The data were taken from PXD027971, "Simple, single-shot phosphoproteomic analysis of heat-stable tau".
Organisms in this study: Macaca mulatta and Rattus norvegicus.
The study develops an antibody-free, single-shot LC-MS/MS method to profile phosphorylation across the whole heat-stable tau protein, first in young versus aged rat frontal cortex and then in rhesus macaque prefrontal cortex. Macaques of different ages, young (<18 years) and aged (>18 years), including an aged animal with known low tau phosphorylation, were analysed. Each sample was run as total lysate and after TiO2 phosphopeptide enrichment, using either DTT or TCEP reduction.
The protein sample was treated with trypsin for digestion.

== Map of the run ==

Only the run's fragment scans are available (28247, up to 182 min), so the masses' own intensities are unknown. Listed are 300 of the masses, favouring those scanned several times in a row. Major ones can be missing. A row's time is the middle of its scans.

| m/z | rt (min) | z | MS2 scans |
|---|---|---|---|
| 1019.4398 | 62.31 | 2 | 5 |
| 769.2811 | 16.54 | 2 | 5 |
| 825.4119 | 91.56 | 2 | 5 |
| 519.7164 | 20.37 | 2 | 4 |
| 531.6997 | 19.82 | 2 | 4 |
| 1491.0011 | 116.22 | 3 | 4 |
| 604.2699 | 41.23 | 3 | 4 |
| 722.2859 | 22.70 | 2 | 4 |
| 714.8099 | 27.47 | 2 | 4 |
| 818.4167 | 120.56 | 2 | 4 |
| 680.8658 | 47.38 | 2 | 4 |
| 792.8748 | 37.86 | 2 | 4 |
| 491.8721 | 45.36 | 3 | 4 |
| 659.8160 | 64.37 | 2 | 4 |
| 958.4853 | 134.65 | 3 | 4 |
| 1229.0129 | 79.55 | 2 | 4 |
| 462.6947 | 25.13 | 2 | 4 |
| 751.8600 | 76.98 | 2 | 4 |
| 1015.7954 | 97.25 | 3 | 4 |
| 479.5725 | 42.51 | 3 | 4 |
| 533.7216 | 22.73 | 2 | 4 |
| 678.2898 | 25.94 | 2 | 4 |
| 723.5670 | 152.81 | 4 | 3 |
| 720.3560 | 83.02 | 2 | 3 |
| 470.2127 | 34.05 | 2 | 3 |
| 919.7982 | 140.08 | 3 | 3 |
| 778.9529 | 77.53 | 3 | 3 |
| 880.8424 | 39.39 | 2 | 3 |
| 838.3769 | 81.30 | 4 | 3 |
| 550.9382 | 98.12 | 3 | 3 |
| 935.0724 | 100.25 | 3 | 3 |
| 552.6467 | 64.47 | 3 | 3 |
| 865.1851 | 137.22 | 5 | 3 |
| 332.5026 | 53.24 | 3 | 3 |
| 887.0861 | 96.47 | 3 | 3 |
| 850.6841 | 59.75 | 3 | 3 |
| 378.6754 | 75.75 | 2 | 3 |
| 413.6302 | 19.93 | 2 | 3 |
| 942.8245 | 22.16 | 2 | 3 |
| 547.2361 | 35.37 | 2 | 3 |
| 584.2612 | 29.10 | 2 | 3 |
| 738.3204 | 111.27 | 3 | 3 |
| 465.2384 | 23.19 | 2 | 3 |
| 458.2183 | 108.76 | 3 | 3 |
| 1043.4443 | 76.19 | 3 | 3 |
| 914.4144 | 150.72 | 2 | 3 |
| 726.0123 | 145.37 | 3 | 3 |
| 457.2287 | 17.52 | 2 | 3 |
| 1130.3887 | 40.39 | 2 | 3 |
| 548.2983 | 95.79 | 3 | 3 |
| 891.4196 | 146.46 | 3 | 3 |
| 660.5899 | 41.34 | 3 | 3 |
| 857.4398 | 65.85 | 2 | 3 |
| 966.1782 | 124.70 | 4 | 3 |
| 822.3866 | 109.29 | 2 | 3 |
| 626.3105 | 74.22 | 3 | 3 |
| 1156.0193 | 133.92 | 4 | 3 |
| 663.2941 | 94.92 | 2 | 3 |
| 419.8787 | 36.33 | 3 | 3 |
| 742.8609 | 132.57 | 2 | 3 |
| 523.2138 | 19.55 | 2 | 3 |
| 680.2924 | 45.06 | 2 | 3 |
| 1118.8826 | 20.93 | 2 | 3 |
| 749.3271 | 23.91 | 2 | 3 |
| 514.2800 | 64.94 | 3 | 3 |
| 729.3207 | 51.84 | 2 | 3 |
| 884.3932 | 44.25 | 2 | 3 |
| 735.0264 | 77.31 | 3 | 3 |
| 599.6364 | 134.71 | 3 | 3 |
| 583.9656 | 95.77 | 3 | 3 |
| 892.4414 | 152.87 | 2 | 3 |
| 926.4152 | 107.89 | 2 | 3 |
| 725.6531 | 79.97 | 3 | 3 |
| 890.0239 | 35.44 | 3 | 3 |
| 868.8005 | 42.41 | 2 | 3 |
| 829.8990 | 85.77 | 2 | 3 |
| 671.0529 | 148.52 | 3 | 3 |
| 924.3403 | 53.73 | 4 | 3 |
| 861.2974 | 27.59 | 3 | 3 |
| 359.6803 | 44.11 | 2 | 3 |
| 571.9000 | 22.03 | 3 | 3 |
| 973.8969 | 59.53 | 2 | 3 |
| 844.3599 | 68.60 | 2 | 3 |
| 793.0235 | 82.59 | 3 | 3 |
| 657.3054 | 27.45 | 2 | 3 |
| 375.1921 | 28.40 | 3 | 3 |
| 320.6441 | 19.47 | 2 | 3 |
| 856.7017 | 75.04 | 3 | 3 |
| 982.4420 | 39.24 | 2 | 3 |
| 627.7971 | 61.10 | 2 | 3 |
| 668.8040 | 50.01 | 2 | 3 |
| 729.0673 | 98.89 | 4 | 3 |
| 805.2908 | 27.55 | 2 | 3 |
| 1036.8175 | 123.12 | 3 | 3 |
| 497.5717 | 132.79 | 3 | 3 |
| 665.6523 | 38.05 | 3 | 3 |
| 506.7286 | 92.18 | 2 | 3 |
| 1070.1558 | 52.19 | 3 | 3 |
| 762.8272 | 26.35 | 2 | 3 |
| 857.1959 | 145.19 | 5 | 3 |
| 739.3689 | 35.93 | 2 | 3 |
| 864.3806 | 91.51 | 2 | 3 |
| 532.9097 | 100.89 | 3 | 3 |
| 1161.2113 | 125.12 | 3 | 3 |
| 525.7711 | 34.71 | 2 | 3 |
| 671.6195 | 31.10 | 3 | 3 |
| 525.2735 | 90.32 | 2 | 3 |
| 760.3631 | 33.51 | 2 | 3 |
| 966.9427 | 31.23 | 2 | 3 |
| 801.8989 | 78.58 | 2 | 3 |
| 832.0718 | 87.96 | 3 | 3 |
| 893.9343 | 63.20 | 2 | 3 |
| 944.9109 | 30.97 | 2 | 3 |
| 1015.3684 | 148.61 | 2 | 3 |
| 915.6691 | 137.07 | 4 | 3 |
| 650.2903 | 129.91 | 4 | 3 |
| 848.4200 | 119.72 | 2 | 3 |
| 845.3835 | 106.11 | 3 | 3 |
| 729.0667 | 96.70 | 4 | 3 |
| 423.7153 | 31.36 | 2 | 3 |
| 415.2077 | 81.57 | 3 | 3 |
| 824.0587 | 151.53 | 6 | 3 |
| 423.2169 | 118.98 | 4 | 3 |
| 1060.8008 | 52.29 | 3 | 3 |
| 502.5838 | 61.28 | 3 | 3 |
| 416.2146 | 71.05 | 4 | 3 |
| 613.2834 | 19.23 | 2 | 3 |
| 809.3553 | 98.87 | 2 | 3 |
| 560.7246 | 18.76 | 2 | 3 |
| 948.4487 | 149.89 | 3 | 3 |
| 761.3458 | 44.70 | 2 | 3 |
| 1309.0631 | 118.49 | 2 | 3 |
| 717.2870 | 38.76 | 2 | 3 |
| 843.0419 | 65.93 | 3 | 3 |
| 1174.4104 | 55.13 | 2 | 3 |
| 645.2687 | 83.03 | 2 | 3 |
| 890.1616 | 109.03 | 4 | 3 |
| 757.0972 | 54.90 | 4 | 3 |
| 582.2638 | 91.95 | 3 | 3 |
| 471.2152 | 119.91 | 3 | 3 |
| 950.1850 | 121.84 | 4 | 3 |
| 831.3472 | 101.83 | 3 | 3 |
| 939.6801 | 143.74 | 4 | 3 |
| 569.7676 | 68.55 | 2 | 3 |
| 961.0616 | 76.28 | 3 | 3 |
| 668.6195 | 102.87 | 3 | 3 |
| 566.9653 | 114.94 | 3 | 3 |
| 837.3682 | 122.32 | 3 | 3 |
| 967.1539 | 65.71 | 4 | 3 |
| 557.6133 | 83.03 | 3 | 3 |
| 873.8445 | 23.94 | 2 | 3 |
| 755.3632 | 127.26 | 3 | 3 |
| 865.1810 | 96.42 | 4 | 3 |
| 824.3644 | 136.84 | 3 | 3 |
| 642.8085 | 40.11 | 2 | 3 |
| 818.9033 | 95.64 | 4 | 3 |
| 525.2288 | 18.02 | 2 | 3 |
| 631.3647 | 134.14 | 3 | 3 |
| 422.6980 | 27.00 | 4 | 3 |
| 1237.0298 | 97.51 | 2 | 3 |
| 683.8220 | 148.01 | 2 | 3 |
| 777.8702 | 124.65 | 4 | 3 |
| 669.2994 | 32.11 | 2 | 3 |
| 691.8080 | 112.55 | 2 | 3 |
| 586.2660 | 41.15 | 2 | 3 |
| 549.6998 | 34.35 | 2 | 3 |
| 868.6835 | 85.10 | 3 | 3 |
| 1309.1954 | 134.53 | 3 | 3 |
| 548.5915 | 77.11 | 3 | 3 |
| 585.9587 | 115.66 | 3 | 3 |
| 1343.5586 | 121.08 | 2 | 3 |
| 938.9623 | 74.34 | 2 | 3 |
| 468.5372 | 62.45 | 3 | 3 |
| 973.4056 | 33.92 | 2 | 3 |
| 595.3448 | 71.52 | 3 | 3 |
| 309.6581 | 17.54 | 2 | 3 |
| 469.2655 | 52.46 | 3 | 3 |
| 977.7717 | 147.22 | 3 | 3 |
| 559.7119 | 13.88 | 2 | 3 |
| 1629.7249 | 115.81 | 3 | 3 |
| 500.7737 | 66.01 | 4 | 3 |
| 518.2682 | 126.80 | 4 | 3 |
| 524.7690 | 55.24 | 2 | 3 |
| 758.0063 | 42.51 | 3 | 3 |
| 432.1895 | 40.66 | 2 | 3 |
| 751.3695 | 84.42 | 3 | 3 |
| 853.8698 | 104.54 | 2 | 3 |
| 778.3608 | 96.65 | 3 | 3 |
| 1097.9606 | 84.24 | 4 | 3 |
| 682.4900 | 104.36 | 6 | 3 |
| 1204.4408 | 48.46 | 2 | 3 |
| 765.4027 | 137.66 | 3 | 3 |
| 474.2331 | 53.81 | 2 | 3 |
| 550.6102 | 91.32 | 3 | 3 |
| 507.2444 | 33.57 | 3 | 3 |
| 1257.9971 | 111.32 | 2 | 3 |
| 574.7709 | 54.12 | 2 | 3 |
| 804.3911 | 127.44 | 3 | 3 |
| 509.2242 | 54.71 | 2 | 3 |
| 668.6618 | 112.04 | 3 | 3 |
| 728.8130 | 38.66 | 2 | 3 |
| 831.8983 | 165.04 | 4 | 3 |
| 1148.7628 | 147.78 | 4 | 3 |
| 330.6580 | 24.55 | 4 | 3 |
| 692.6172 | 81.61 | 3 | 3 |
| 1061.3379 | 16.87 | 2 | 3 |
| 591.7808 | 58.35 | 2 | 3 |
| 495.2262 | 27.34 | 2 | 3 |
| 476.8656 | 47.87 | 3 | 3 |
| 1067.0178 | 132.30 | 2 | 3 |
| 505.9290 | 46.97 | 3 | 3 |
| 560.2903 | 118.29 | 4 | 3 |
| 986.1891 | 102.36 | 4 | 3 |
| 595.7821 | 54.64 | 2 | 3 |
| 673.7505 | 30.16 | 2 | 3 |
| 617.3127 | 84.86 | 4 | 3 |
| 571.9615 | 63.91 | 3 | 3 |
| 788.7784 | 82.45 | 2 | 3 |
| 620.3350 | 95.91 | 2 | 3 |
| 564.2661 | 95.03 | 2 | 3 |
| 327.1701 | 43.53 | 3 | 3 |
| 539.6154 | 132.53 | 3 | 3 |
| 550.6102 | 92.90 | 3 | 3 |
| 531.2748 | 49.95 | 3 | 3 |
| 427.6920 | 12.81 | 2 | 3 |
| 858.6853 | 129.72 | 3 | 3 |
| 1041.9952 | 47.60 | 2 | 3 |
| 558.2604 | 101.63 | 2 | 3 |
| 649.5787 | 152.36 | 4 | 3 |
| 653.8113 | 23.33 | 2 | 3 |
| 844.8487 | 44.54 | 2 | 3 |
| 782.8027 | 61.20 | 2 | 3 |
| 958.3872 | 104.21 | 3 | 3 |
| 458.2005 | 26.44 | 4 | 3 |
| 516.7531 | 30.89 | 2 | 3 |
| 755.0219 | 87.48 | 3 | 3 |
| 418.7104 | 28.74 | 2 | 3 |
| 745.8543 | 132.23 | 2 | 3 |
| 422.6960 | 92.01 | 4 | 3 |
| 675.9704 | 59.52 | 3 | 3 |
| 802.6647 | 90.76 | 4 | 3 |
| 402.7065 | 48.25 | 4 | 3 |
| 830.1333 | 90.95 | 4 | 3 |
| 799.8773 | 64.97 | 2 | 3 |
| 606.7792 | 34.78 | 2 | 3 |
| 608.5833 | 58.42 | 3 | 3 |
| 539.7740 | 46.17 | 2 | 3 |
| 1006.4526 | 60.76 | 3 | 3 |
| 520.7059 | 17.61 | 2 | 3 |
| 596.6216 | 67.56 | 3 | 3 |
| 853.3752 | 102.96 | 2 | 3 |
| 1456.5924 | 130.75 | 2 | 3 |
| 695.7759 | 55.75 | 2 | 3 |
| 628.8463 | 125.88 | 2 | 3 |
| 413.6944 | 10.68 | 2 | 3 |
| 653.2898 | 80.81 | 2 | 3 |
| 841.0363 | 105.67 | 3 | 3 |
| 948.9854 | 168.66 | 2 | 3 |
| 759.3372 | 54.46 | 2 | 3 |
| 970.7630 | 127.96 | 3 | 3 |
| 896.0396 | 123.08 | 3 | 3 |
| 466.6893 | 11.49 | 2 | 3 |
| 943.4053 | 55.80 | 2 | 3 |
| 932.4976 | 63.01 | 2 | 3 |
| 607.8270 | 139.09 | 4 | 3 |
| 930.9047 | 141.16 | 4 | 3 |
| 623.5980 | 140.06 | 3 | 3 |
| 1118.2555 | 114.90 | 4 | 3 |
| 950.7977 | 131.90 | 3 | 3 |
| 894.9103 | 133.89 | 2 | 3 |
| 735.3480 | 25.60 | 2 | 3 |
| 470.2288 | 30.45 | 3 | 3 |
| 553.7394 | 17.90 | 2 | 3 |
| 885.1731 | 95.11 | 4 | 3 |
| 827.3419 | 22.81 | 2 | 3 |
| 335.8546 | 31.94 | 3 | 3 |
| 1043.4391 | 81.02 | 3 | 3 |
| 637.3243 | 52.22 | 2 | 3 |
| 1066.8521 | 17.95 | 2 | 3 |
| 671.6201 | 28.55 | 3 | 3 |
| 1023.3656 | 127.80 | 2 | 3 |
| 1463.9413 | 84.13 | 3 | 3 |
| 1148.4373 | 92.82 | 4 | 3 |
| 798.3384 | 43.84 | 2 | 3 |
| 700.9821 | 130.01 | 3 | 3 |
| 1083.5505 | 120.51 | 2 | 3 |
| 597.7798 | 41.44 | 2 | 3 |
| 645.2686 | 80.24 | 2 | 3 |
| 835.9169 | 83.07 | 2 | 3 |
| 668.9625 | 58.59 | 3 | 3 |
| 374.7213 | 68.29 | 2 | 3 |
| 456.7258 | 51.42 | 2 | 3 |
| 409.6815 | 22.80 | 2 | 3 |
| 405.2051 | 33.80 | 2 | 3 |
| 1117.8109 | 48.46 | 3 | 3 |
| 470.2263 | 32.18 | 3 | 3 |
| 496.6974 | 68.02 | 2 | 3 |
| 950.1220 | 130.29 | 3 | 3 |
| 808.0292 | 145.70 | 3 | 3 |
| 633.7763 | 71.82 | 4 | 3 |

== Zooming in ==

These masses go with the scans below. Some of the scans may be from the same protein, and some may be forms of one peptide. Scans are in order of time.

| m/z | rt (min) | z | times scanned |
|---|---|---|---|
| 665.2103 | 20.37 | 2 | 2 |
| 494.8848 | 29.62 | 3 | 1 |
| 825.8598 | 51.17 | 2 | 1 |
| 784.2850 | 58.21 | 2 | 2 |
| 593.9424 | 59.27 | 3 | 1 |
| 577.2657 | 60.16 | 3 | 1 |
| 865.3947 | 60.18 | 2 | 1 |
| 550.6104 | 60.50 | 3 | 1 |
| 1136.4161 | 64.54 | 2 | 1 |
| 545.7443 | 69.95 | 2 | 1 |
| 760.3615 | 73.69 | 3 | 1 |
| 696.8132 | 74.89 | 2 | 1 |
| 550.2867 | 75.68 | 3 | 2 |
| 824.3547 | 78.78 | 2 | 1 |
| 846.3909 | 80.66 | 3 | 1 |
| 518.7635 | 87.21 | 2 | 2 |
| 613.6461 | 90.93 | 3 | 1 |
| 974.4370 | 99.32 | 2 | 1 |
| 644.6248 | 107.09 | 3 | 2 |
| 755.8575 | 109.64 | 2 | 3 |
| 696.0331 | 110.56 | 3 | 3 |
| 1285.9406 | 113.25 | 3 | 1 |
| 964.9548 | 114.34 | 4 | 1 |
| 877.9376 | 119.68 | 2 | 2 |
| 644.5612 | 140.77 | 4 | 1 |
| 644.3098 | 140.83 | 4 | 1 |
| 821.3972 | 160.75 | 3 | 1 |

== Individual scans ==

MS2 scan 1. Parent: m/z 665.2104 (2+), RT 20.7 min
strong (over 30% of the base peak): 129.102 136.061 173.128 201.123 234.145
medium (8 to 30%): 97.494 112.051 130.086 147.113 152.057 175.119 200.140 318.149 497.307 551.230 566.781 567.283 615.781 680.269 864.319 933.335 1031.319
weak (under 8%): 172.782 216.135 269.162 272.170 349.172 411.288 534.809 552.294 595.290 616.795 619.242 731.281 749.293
Best candidate: SLS(ph)DS(ph)ESDDSK
ID confidence: 0.98
From: Chromobox 3 (CBX3, H9FPI2)
Fragment ions: 129.102 is y1-H2O+ | 130.086 is y1-NH3+ | 147.113 is y1+ | 173.128 is a2+ | 201.123 is b2+ | 216.135 is y2-H2O+ | 234.145 is y2+ | 349.172 is y3+ | 551.230 is y5+ | 680.269 is y6+ | 749.293 is y7-H3PO4+ | 864.319 is y8-H3PO4+ | 1031.319 is y9-H3PO4+

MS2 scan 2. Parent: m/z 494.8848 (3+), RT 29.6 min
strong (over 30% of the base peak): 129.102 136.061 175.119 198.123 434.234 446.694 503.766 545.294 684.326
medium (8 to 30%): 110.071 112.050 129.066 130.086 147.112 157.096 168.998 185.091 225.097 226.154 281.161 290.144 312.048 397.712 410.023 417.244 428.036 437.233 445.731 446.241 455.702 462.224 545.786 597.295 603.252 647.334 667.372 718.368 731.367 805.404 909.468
Best candidate: S(ph)KT(ph)PPKSYSTAR
ID confidence: 0.99
From: Serine/arginine-rich splicing factor 11 isoform 1 (SRSF11, H9G1V6)
Fragment ions: 175.119 is y1+ | 198.123 is b2-H3PO4+ | 290.144 is y5-H2O++ | 397.712 is y7-H2O++ | 434.234 is y4+ | 446.241 is y8-H2O++ | 462.224 is precursor-H3PO4+++ | 503.766 is y9++ | 597.295 is y5+ | 684.326 is y6+ | 909.468 is y8+

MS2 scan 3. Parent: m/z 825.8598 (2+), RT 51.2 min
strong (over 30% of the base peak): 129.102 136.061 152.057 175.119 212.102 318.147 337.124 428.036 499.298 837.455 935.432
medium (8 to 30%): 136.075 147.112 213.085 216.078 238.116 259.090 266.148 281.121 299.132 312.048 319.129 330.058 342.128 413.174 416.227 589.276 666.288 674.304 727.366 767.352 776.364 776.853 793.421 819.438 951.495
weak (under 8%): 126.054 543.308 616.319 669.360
Best candidate: ESSPNSNPATS(ph)PGGIR
ID confidence: 0.85
From: CBS domain-containing protein (EGK_14361, G7MNI0)
Fragment ions: 175.119 is y1+ | 212.102 is internal PGG | 281.121 is internal SPN-H2O | 299.132 is internal SPN | 413.174 is internal PNSN | 499.298 is y5+ | 669.360 is y7-H3PO4+ | 674.304 is y13++ | 837.455 is y9-H3PO4+ | 935.432 is y9+ | 951.495 is y10-H3PO4+

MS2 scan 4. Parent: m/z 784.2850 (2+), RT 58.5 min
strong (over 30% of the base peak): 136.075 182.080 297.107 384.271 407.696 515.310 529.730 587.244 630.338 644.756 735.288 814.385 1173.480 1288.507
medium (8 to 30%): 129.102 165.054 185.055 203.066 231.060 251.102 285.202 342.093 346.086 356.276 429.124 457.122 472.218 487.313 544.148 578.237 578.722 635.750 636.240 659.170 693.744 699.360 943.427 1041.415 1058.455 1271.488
Best candidate: RKVMDS(ph)DEDDDY
ID confidence: 0.99
From: Programmed cell death protein 5 (PDCD5, F6S8R2)
Fragment ions: 136.075 is immonium Y | 182.080 is y1+ | 203.066 is internal DD-CO | 231.060 is internal DD | 285.202 is b2+ | 297.107 is y2+ | 346.086 is internal DDD | 356.276 is a3+ | 384.271 is b3+ | 407.696 is b7-H3PO4++ | 472.218 is b8-H3PO4++ | 487.313 is a4+ | 515.310 is b4+ | 529.730 is b9-H3PO4++ | 578.722 is b9++ | 587.244 is b10-H3PO4++ | 630.338 is b5+ | 636.240 is b10++ | 644.756 is b11-H3PO4++ | 693.744 is b11++ | 699.360 is b6-H3PO4+ | 735.288 is precursor-H3PO4++ | 814.385 is b7-H3PO4+ | 943.427 is b8-H3PO4+ | 1041.415 is b8+ | 1058.455 is b9-H3PO4+ | 1173.480 is b10-H3PO4+ | 1288.507 is b11-H3PO4+

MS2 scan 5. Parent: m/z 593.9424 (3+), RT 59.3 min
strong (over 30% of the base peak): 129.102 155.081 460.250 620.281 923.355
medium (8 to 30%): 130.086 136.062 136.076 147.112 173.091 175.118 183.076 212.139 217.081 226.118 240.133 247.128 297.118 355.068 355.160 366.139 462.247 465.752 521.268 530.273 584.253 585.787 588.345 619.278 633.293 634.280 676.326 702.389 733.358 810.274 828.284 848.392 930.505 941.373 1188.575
Best candidate: EANNYEEDLNKPTSR
ID confidence: 0.99
From: Secretogranin-3 (EGK_17495, A0A8J8YHC9)
Fragment ions: 136.076 is immonium Y | 173.091 is a2+ | 175.118 is y1+ | 183.076 is b2-H2O+ | 297.118 is b3-H2O+ | 460.250 is y4+ | 465.752 is y8++ | 521.268 is y9-H2O++ | 530.273 is y9++ | 585.787 is y10-H2O++ | 588.345 is y5+ | 676.326 is y11++ | 702.389 is y6+ | 930.505 is y8+ | 1188.575 is y10+

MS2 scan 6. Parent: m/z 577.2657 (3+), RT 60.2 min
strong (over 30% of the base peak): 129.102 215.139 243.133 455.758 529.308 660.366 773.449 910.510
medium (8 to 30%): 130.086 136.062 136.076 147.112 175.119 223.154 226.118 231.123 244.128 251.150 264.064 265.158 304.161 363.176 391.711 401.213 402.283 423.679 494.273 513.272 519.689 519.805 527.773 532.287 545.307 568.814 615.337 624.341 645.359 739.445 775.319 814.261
Best candidate: LETT(ph)PTTS(ph)PLPERK
ID confidence: 0.30
Other contenders: LET(ph)T(ph)PTTSPLPERK (0.15); LETT(ph)PT(ph)TSPLPERK (0.10); LET(ph)TPTTS(ph)PLPERK (0.10)
From: Leucine-rich repeat-containing protein 7 (Lrrc7, P70587, Rattus norvegicus), if the peptide is right
Fragment ions (best match): 129.102 is y1-H2O+ | 130.086 is y1-NH3+ | 147.112 is y1+ | 215.139 is a2+ | 243.133 is b2+ | 265.158 is y4++ | 529.308 is y4+ | 739.445 is y6+
Likely also present: DKHIEEVRK (2+, m/z 577.32): 244.128 is b2+ | 402.283 is y3+ | 494.273 is b4+ | 660.366 is y5+ | 773.449 is y6+ | 910.510 is y7+

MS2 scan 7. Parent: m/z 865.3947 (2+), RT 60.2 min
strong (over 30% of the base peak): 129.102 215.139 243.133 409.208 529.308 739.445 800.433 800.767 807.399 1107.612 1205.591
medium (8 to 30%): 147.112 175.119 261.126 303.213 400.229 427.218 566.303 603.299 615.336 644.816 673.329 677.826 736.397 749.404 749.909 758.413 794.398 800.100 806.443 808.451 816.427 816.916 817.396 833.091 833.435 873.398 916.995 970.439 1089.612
Best candidate: LETT(ph)PTTS(ph)PLPERK
ID confidence: 0.90
From: Leucine-rich repeat-containing protein 7 (Lrrc7, P70587, Rattus norvegicus)
Fragment ions: 129.102 is y1-H2O+ | 147.112 is y1+ | 215.139 is a2+ | 243.133 is b2+ | 303.213 is y2+ | 427.218 is b4-H3PO4+ | 529.308 is y4+ | 603.299 is y10++ | 644.816 is y11-H3PO4++ | 739.445 is y6+ | 1107.612 is y10-H3PO4+ | 1205.591 is y10+

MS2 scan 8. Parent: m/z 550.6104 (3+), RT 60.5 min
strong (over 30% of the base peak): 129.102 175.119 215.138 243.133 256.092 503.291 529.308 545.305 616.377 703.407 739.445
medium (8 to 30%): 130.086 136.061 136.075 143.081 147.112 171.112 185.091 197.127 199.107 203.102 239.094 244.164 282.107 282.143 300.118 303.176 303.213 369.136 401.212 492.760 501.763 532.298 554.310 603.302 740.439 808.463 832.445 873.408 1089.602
Against scan 7, this peptide measures about 79.97 Da lighter. Shared peaks include scan 7's b2+, y1+, y2+, y4+, y6+ and y10++.
Best candidate: LETTPTTS(ph)PLPERK
ID confidence: 0.95
From: Leucine-rich repeat-containing protein 7 (Lrrc7, P70587, Rattus norvegicus)
Fragment ions: 129.102 is y1-H2O+ | 130.086 is y1-NH3+ | 147.112 is y1+ | 215.138 is a2+ | 243.133 is b2+ | 303.213 is y2+ | 529.308 is y4+ | 554.310 is y10-H3PO4++ | 603.302 is y10++ | 739.445 is y6+ | 808.463 is y7-H3PO4+

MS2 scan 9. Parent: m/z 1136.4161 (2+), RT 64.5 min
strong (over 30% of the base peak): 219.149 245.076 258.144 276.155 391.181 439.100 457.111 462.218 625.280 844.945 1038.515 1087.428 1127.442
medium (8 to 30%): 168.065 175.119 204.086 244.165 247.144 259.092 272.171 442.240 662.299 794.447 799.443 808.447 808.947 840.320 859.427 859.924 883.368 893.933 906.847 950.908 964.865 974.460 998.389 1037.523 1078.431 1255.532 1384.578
Best candidate: VFDDES(ph)DEKEDEEYADEK
ID confidence: 0.99
From: 17S U2 SnRNP complex component HTATSF1 (EGK_20983, A0A8J8XPK0)
Fragment ions: 219.149 is a2+ | 245.076 is internal DE | 247.144 is b2+ | 258.144 is y2-H2O+ | 259.092 is internal EE | 276.155 is y2+ | 391.181 is y3+ | 462.218 is y4+ | 625.280 is y5+ | 883.368 is y7+ | 906.847 is y15-H3PO4++ | 998.389 is y8+ | 1087.428 is precursor-H3PO4++ | 1127.442 is y9+ | 1255.532 is y10+ | 1384.578 is y11+

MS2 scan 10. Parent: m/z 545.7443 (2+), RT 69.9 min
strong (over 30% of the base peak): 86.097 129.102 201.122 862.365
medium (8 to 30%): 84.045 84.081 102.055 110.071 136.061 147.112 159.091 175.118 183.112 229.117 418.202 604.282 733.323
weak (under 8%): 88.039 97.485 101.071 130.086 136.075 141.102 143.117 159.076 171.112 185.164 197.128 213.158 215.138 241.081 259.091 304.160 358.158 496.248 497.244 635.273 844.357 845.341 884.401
Best candidate: DLEEWNQ(deam)R
ID confidence: 0.95
From: Clathrin light chain (CLTB, H9FPR6)
Fragment ions: 84.045 is immonium E-H2O | 86.097 is immonium L/I | 88.039 is a1+ | 102.055 is immonium E | 159.091 is immonium W | 175.118 is y1+ | 201.122 is a2+ | 229.117 is b2+ | 241.081 is internal EE-H2O | 259.091 is internal EE | 304.160 is y2+ | 358.158 is b3+ | 418.202 is y3+ | 604.282 is y4+ | 733.323 is y5+ | 844.357 is y6-H2O+ | 845.341 is y6-NH3+ | 862.365 is y6+

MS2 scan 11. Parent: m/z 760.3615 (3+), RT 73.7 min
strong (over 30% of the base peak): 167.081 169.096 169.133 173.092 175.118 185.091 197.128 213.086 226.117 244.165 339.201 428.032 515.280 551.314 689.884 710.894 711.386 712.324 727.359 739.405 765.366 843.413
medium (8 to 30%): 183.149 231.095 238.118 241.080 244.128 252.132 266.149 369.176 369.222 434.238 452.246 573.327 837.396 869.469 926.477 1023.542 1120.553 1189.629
Best candidate: VPPASVPC(cam)PS(ph)PSPGPSAVPSSPK
ID confidence: 0.45
Other contenders: VPPASVPC(cam)PSPS(ph)PGPSAVPSSPK (0.40)
From: BAG family molecular chaperone regulator 3 (BAG3, H9ZFL5)
Fragment ions (best match): 169.133 is a2+ | 197.128 is b2+ | 244.165 is y2+ | 252.132 is internal PGP | 266.149 is internal PPA | 369.176 is internal PSSP | 434.238 is b5-H2O+ | 452.246 is b5+ | 515.280 is y5+ | 551.314 is b6+ | 869.469 is y9+ | 1023.542 is y11+ | 1189.629 is y13-H2O+

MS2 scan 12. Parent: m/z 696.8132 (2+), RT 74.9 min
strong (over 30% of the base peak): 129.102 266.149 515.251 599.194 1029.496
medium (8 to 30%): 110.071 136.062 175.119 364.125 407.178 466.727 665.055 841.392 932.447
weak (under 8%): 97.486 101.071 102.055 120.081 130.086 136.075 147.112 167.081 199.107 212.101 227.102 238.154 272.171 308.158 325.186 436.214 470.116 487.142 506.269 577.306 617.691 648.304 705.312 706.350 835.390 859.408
Best candidate: S(ph)PVPPEEAPFSR
ID confidence: 0.99
From: Protein phosphatase 1 regulatory subunit (PPP1R12C, F6S167)
Fragment ions: 102.055 is immonium E | 120.081 is immonium F | 167.081 is b2-H3PO4+ | 175.119 is y1+ | 199.107 is internal PE-CO | 227.102 is internal PE | 266.149 is b3-H3PO4+ | 364.125 is b3+ | 466.727 is y8++ | 506.269 is y4+ | 515.251 is y9++ | 577.306 is y5+ | 706.350 is y6+ | 835.390 is y7+ | 932.447 is y8+ | 1029.496 is y9+

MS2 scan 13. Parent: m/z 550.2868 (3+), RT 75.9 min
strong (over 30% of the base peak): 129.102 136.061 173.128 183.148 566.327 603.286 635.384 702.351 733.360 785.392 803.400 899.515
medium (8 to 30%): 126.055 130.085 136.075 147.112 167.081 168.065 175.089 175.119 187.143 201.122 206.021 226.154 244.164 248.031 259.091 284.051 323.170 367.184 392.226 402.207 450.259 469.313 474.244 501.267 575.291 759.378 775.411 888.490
Best candidate: RYPGEVTIPS(ph)PKPK
ID confidence: 0.99
From: Myelin transcription factor 1 domain-containing protein (EGK_05021, G7NB77)
Fragment ions: 129.102 is y1-H2O+ | 130.085 is y1-NH3+ | 136.075 is immonium Y | 147.112 is y1+ | 173.128 is internal VT-CO | 201.122 is internal VT | 226.154 is y2-H2O+ | 244.164 is y2+ | 367.184 is y6++ | 402.207 is b7++ | 469.313 is y4+ | 474.244 is b4+ | 575.291 is a5+ | 603.286 is b5+ | 635.384 is y6-H3PO4+ | 702.351 is b6+ | 733.360 is y6+ | 775.411 is a7+ | 785.392 is b7-H2O+ | 803.400 is b7+

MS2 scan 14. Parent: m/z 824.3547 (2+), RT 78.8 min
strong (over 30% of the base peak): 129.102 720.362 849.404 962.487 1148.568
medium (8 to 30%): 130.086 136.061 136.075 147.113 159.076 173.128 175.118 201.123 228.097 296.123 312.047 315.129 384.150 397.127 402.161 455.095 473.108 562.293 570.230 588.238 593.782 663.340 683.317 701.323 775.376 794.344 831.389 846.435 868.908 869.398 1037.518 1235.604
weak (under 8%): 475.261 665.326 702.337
Best candidate: SAS(ph)SSWLEGTSTQAR
ID confidence: 0.70
Other contenders: SASS(ph)SWLEGTSTQAR (0.20)
From: Protein phosphatase 1 regulatory subunit (PPP1R12C, F6S167)
Fragment ions (best match): 159.076 is b2+ | 175.118 is y1+ | 228.097 is b3-H3PO4+ | 315.129 is b4-H3PO4+ | 402.161 is b5-H3PO4+ | 475.261 is y4+ | 562.293 is y5+ | 588.238 is b6-H3PO4+ | 663.340 is y6+ | 701.323 is b7-H3PO4+ | 720.362 is y7+ | 831.389 is y8-H2O+ | 849.404 is y8+ | 962.487 is y9+ | 1148.568 is y10+ | 1235.604 is y11+

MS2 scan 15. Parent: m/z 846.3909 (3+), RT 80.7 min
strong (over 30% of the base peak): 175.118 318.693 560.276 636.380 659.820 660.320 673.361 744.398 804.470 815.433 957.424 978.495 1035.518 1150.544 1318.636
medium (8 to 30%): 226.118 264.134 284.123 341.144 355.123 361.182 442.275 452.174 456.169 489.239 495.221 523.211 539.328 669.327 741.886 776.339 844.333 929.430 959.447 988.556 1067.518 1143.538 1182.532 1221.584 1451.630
Best candidate: DREEAEGGLPQAES(ph)PSPAPPPGLR
ID confidence: 0.85
From: Spindlin interactor and repressor of chromatin binding (SPINDOC, H9Z5H3)
Fragment ions: 175.118 is y1+ | 318.693 is y6++ | 442.275 is y4+ | 539.328 is y5+ | 636.380 is y6+ | 741.886 is y15-H3PO4++ | 804.470 is y8+ | 844.333 is b8+ | 929.430 is a9+ | 957.424 is b9+ | 988.556 is y10+ | 1182.532 is b11+ | 1451.630 is b14-H3PO4+

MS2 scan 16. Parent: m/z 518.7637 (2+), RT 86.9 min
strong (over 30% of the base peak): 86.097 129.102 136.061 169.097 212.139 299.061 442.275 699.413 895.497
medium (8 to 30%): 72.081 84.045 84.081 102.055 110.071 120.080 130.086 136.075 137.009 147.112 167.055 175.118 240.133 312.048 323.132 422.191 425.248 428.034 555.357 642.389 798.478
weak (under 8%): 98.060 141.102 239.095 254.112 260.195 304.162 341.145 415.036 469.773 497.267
Best candidate: AS(ph)VGSLPGLR
ID confidence: 0.99
From: G-protein-signaling modulator 1 (Gpsm1, Q9R080, Rattus norvegicus)
Fragment ions: 72.081 is immonium V | 86.097 is immonium L/I | 175.118 is y1+ | 240.133 is b3-H3PO4+ | 425.248 is y4-NH3+ | 442.275 is y4+ | 469.773 is precursor-H3PO4++ | 497.267 is b6-H3PO4+ | 555.357 is y5+ | 642.389 is y6+ | 699.413 is y7+ | 798.478 is y8+

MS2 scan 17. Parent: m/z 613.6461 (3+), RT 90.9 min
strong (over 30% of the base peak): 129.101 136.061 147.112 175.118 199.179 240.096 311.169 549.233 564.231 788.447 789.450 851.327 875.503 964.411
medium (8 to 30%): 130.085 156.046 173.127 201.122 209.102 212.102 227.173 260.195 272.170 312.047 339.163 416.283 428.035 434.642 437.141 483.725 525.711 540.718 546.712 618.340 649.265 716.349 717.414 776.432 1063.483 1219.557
Best candidate: LLAQGHGVVLSDNMNDR
ID confidence: 0.90
From: Myelin transcription factor 1 domain-containing protein (EGK_05021, G7NB77)
Fragment ions: 175.118 is y1+ | 199.179 is a2+ | 227.173 is b2+ | 649.265 is y5+ | 776.432 is b8+ | 851.327 is y7+ | 875.503 is b9+ | 964.411 is y8+ | 1063.483 is y9+ | 1219.557 is y11+

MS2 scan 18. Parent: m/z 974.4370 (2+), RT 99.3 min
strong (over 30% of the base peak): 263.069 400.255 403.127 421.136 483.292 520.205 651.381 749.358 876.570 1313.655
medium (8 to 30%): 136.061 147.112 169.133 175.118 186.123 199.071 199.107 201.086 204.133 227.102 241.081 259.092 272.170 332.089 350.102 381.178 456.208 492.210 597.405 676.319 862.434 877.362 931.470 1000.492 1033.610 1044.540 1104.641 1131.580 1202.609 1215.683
Best candidate: M(ox)DSAVQASLS(ph)LPAT(ph)PVGK
ID confidence: 0.75
Other contenders: M(ox)DSAVQAS(ph)LSLPAT(ph)PVGK (0.15)
From: Nuclear distribution protein nudE-like 1 (NDEL1, A0A5F8A9T7)
Fragment ions (best match): 147.112 is y1+ | 186.123 is y2-H2O+ | 199.071 is b2-CH4SO+ | 204.133 is y2+ | 263.069 is b2+ | 332.089 is b3-H2O+ | 350.102 is b3+ | 400.255 is y4+ | 403.127 is b4-H2O+ | 421.136 is b4+ | 456.208 is b5-CH4SO+ | 483.292 is y5-H3PO4+ | 492.210 is a5+ | 520.205 is b5+ | 651.381 is y7-H3PO4+ | 749.358 is y7+ | 862.434 is y8+ | 931.470 is y9-H3PO4+ | 1044.540 is y10-H3PO4+ | 1131.580 is y11-H3PO4+ | 1202.609 is y12-H3PO4+

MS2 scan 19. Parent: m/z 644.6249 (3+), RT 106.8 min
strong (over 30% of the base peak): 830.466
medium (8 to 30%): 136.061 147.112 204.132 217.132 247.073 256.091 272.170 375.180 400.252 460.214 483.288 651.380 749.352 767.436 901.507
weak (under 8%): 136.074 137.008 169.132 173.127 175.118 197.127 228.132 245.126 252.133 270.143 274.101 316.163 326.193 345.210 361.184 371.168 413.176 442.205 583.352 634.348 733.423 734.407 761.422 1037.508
Best candidate: MDSAVQAS(ph)LSLPAT(ph)PVGK
ID confidence: 0.40
Other contenders: MDS(ph)AVQASLSLPAT(ph)PVGK (0.30); MDSAVQASLS(ph)LPAT(ph)PVGK (0.20)
From: Nuclear distribution protein nudE-like 1 (NDEL1, A0A5F8A9T7)
Fragment ions (best match): 147.112 is y1+ | 204.132 is y2+ | 247.073 is b2+ | 256.091 is internal DSA-H2O | 274.101 is internal DSA | 326.193 is y7-H3PO4++ | 375.180 is y7++ | 400.252 is y4+ | 483.288 is y5-H3PO4+ | 651.380 is y7-H3PO4+ | 749.352 is y7+

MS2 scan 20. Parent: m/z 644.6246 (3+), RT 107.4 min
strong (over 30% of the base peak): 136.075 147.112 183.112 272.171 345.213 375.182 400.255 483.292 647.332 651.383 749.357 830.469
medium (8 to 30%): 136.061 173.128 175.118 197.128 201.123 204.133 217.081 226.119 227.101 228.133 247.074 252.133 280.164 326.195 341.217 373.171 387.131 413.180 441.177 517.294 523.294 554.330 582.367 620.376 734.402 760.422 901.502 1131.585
Best candidate: MDSAVQAS(ph)LSLPAT(ph)PVGK
ID confidence: 0.60
Other contenders: MDSAVQASLS(ph)LPAT(ph)PVGK (0.20); MDS(ph)AVQASLSLPAT(ph)PVGK (0.05)
From: Nuclear distribution protein nudE-like 1 (NDEL1, A0A5F8A9T7)
Fragment ions (best match): 147.112 is y1+ | 204.133 is y2+ | 247.074 is b2+ | 326.195 is y7-H3PO4++ | 373.171 is internal DSAV | 375.182 is y7++ | 387.131 is b4-H2O+ | 400.255 is y4+ | 483.292 is y5-H3PO4+ | 554.330 is y6-H3PO4+ | 651.383 is y7-H3PO4+ | 749.357 is y7+ | 1131.585 is y11-H3PO4+

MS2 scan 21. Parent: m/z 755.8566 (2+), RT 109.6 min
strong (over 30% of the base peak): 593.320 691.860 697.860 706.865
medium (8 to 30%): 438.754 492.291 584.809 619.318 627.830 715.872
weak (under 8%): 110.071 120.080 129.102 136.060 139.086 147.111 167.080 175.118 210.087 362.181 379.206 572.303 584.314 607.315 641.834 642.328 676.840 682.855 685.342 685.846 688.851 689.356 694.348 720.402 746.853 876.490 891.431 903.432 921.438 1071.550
Best candidate: ASS(ph)PPDRIDIFGR
ID confidence: 0.95
From: Arginine and glutamate rich 1 (ARGLU1, F7HNY2)
Fragment ions: 120.080 is immonium F | 175.118 is y1+ | 362.181 is y3-NH3+ | 379.206 is y3+ | 438.754 is y7++ | 492.291 is y4+ | 584.314 is y10-H2O++ | 584.809 is y10-NH3++ | 593.320 is y10++ | 607.315 is y5+ | 627.830 is y11-H3PO4++ | 694.348 is internal PPDRID | 706.865 is precursor-H3PO4++ | 720.402 is y6+ | 746.853 is precursor-H2O++ | 921.438 is b9-H3PO4+ | 1071.550 is y9-NH3+

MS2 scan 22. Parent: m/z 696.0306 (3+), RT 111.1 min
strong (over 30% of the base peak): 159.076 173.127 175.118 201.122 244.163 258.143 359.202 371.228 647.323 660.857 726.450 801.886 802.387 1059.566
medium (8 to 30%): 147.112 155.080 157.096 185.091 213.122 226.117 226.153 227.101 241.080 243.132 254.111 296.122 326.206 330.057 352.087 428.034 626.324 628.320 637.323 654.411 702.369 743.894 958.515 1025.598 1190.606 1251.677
Best candidate: TGVLLPSS(ph)PEAEVPGKLSPK
ID confidence: 0.95
From: non-specific serine/threonine protein kinase (NUAK1, F7H0S0)
Fragment ions: 147.112 is y1+ | 157.096 is y3-H2O++ | 159.076 is b2+ | 226.153 is y2-H2O+ | 244.163 is y2+ | 258.143 is b3+ | 352.087 is internal PSS(ph) | 371.228 is b4+ | 660.857 is y13-H3PO4++ | 726.450 is y7+ | 801.886 is y15++ | 802.387 is y15++ M+1 | 1025.598 is y10+ | 1251.677 is y12+

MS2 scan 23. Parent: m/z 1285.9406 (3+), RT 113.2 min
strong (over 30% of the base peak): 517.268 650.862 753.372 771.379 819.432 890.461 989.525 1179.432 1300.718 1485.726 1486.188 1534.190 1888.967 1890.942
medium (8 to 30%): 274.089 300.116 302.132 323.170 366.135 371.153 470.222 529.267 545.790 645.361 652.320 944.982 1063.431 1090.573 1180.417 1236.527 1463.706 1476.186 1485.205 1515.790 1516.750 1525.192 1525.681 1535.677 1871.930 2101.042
Best candidate: TAESVTSLPSQNNGTTS(ph)PDPFESQPLTVASSKPSSAR
ID confidence: 0.70
Other contenders: TAESVTSLPSQNNGT(ph)TSPDPFESQPLTVASSKPSSAR (0.05); TAESVTSLPSQNNGTT(ph)SPDPFESQPLTVASSKPSSAR (0.05); TAESVTSLPS(ph)QNNGTTSPDPFESQPLTVASSKPSSAR (0.05)
From: Epsin 2 (EPN2, F7H3R9)
Fragment ions (best match): 302.132 is b3+ | 371.153 is b4-H2O+ | 470.222 is b5-H2O+ | 517.268 is y5+ | 545.790 is y11++ | 645.361 is y6+ | 650.862 is y13++ | 771.379 is b8-H2O+ | 819.432 is y8+ | 890.461 is y9+ | 944.982 is y18++ | 989.525 is y10+ | 1090.573 is y11+ | 1300.718 is y13+ | 1485.205 is y29-H3PO4++ | 1515.790 is y15+ | 1525.192 is y29-H2O++ | 1525.681 is y29-NH3++ | 1534.190 is y29++ | 1871.930 is y18-NH3+ | 1888.967 is y18+ | 2101.042 is y20+

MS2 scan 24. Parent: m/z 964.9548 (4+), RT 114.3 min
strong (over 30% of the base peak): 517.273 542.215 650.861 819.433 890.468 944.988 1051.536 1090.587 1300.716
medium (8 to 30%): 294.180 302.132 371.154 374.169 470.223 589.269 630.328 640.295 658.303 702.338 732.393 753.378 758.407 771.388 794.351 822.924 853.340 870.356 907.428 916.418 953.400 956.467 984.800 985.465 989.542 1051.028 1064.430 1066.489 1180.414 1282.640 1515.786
Best candidate: TAESVTSLPSQNNGTTS(ph)PDPFESQPLTVASSKPSSAR picked at isotope +1
ID confidence: 0.35
Other contenders: TAESVTS(ph)LPSQNNGTTSPDPFESQPLTVASSKPSSAR picked at isotope +1 (0.15); TAES(ph)VTSLPSQNNGTTSPDPFESQPLTVASSKPSSAR picked at isotope +1 (0.10); TAESVTS(ph)LPSQNN(deam)GTTSPDPFESQPLTVASSKPSSAR (0.10)
From: Epsin 2 (EPN2, F7H3R9), if the peptide is right
Fragment ions (best match): 302.132 is b3+ | 371.154 is b4-H2O+ | 374.169 is internal PFE | 470.223 is b5-H2O+ | 517.273 is y5+ | 630.328 is y18+++ | 650.861 is y13++ | 658.303 is b7-H2O+ | 732.393 is y7+ | 758.407 is y15++ | 771.388 is b8-H2O+ | 819.433 is y8+ | 822.924 is y16++ | 890.468 is y9+ | 944.988 is y18++ | 989.542 is y10+ | 1051.028 is y20++ | 1051.536 is y20++ M+1 | 1090.587 is y11+ | 1300.716 is y13+ | 1515.786 is y15+

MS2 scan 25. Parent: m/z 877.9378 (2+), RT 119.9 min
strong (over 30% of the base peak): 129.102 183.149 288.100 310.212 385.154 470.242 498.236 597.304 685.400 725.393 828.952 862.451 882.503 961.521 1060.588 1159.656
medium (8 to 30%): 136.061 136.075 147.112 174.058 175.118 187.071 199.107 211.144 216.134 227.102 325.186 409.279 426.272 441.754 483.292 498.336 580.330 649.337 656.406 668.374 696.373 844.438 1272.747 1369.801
Best candidate: (ac)-MNPIVVVHGGGAGPIS(ph)K
ID confidence: 0.99
From: Isoaspartyl peptidase/L-asparaginase (ASRGL1, F6SYY2)
Fragment ions: 129.102 is y1-H2O+ | 147.112 is y1+ | 174.058 is b1+ | 183.149 is internal PI-CO | 211.144 is internal PI | 216.134 is y2-H3PO4+ | 288.100 is b2+ | 310.212 is internal PIV | 325.186 is internal NPI | 385.154 is b3+ | 409.279 is internal PIVV | 426.272 is y4-H3PO4+ | 470.242 is a4+ | 483.292 is y5-H3PO4+ | 498.236 is b4+ | 580.330 is y13-H3PO4++ | 597.304 is b5+ | 668.374 is y8-H3PO4+ | 685.400 is y15-H3PO4++ | 696.373 is b6+ | 725.393 is y9-H3PO4+ | 828.952 is precursor-H3PO4++ | 862.451 is y10-H3PO4+ | 961.521 is y11-H3PO4+ | 1060.588 is y12-H3PO4+ | 1159.656 is y13-H3PO4+ | 1272.747 is y14-H3PO4+ | 1369.801 is y15-H3PO4+

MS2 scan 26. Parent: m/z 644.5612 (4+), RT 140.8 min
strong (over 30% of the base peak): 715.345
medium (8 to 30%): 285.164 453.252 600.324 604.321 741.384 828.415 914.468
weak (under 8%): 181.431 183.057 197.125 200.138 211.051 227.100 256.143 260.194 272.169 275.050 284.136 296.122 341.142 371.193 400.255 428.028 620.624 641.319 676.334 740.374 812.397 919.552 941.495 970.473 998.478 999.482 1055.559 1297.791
Best candidate: RQPAFDPWKS(ph)PENISHSEQLK picked at isotope +1
ID confidence: 0.95
From: Cyclin dependent kinase like 5 (CDKL5, A0A1D5QHX9)
Fragment ions: 227.100 is internal PE | 256.143 is internal PW-CO | 260.194 is y2+ | 284.136 is internal PW | 285.164 is b2+ | 341.142 is internal PEN | 371.193 is y6++ | 453.252 is b4+ | 600.324 is b5+ | 604.321 is y5+ | 620.624 is y15+++ | 641.319 is y11++ | 715.345 is b6+ | 741.384 is y6+ | 812.397 is b7+ | 828.415 is y7+ | 941.495 is y8+ | 998.478 is b8+ | 999.482 is b8+ M+1

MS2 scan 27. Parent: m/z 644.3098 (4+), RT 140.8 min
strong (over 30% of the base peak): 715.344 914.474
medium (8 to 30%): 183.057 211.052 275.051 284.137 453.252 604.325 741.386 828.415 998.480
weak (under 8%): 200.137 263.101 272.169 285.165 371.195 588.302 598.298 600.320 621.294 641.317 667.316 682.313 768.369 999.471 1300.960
Best candidate: RQPAFDPWKS(ph)PENISHSEQLK
ID confidence: 0.99
From: Cyclin dependent kinase like 5 (CDKL5, A0A1D5QHX9)
Fragment ions: 263.101 is internal FD | 284.137 is internal PW | 285.165 is b2+ | 371.195 is y6++ | 453.252 is b4+ | 598.298 is b10-H3PO4++ | 600.320 is b5+ | 604.325 is y5+ | 641.317 is y11++ | 715.344 is b6+ | 741.386 is y6+ | 768.369 is b13-H3PO4++ | 828.415 is y7+ | 998.480 is b8+

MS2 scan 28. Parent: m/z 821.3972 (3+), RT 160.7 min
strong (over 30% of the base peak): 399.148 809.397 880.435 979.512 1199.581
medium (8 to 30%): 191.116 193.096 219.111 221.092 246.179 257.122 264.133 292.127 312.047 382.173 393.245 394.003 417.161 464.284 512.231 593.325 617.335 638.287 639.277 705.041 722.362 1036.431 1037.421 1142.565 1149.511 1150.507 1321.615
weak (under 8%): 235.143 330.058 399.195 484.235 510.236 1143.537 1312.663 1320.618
Best candidate: AFYQQPDADIIGYVASEEAFVK picked at isotope +1
ID confidence: 0.85
From: Clathrin light chain (CLTB, H9FPR6)
Fragment ions: 191.116 is a2+ | 193.096 is internal GY-CO | 219.111 is b2+ | 221.092 is internal GY | 246.179 is y2+ | 257.122 is internal QQ | 264.133 is internal YQ-CO | 292.127 is internal YQ | 382.173 is b3+ | 393.245 is y3+ | 399.148 is internal PDAD | 417.161 is internal ASEE | 464.284 is y4+ | 510.236 is b4+ | 512.231 is internal PDADI | 593.325 is y5+ | 638.287 is b5+ | 722.362 is y6+ | 809.397 is y7+ | 880.435 is y8+ | 1036.431 is b9+ | 1142.565 is y10+ | 1149.511 is b10+ | 1150.507 is b10+ M+1 | 1199.581 is y11+ | 1312.663 is y12+

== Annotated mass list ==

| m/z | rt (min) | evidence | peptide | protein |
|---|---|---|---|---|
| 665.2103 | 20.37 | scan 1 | SLS(ph)DS(ph)ESDDSK | CBX3 |
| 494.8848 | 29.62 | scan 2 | S(ph)KT(ph)PPKSYSTAR | SRSF11 |
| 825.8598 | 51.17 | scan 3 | ESSPNSNPATS(ph)PGGIR | CBS domain-containing protein (G7MNI0) |
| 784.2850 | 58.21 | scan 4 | RKVMDS(ph)DEDDDY | PDCD5 |
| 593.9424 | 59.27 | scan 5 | EANNYEEDLNKPTSR | Secretogranin-3 (A0A8J8YHC9) |
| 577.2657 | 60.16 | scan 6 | LETT(ph)PTTS(ph)PLPERK (only a guess) | Lrrc7, if the peptide is right |
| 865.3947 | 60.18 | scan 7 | LETT(ph)PTTS(ph)PLPERK | Lrrc7 |
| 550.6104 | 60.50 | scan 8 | LETTPTTS(ph)PLPERK | Lrrc7 |
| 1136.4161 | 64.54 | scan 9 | VFDDES(ph)DEKEDEEYADEK | 17S U2 SnRNP complex component HTATSF1 (A0A8J8XPK0) |
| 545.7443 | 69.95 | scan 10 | DLEEWNQ(deam)R | CLTB |
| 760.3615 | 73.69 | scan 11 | VPPASVPC(cam)PS(ph)PSPGPSAVPSSPK (site uncertain) | BAG3 |
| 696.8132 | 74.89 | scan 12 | S(ph)PVPPEEAPFSR | PPP1R12C |
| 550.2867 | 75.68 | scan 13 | RYPGEVTIPS(ph)PKPK | Myelin transcription factor 1 domain-containing protein (G7NB77) |
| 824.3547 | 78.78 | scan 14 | SAS(ph)SSWLEGTSTQAR (site uncertain) | PPP1R12C |
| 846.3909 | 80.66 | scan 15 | DREEAEGGLPQAES(ph)PSPAPPPGLR | SPINDOC |
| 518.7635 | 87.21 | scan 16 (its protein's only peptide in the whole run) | AS(ph)VGSLPGLR | Gpsm1 (rests on one peptide) |
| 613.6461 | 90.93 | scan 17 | LLAQGHGVVLSDNMNDR | Myelin transcription factor 1 domain-containing protein (G7NB77) |
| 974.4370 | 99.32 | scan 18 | M(ox)DSAVQASLS(ph)LPAT(ph)PVGK (site uncertain) | NDEL1 |
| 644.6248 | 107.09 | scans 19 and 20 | MDSAVQAS(ph)LSLPAT(ph)PVGK (site uncertain) | NDEL1 |
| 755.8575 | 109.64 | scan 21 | ASS(ph)PPDRIDIFGR | ARGLU1 |
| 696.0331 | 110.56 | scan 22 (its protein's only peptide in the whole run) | TGVLLPSS(ph)PEAEVPGKLSPK | NUAK1 (rests on one peptide) |
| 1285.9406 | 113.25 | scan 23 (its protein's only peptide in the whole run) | TAESVTSLPSQNNGTTS(ph)PDPFESQPLTVASSKPSSAR (site uncertain) | EPN2 (rests on one peptide) |
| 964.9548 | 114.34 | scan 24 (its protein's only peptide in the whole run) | TAESVTSLPSQNNGTTS(ph)PDPFESQPLTVASSKPSSAR picked at isotope +1 (only a guess) | EPN2, if the peptide is right (rests on one peptide) |
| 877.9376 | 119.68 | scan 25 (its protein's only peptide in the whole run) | (ac)-MNPIVVVHGGGAGPIS(ph)K | ASRGL1 (rests on one peptide) |
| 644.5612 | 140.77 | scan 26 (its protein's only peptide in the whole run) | RQPAFDPWKS(ph)PENISHSEQLK picked at isotope +1 | CDKL5 (rests on one peptide) |
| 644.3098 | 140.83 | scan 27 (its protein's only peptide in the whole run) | RQPAFDPWKS(ph)PENISHSEQLK | CDKL5 (rests on one peptide) |
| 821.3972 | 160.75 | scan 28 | AFYQQPDADIIGYVASEEAFVK picked at isotope +1 | CLTB |

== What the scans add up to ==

- Scans 10 and 28: 2 peptides of Clathrin light chain (CLTB, H9FPR6). These scans cover residues 135-142 and 160-181 of its 229 residues.
- Scans 12 and 14: 2 peptides of Protein phosphatase 1 regulatory subunit (PPP1R12C, F6S167). These scans cover residues 406-417 and 449-463 of its 781 residues.
- Scans 13 and 17: 2 peptides of Myelin transcription factor 1 domain-containing protein (EGK_05021, G7NB77). These scans cover residues 268-284 and 856-869 of its 1187 residues.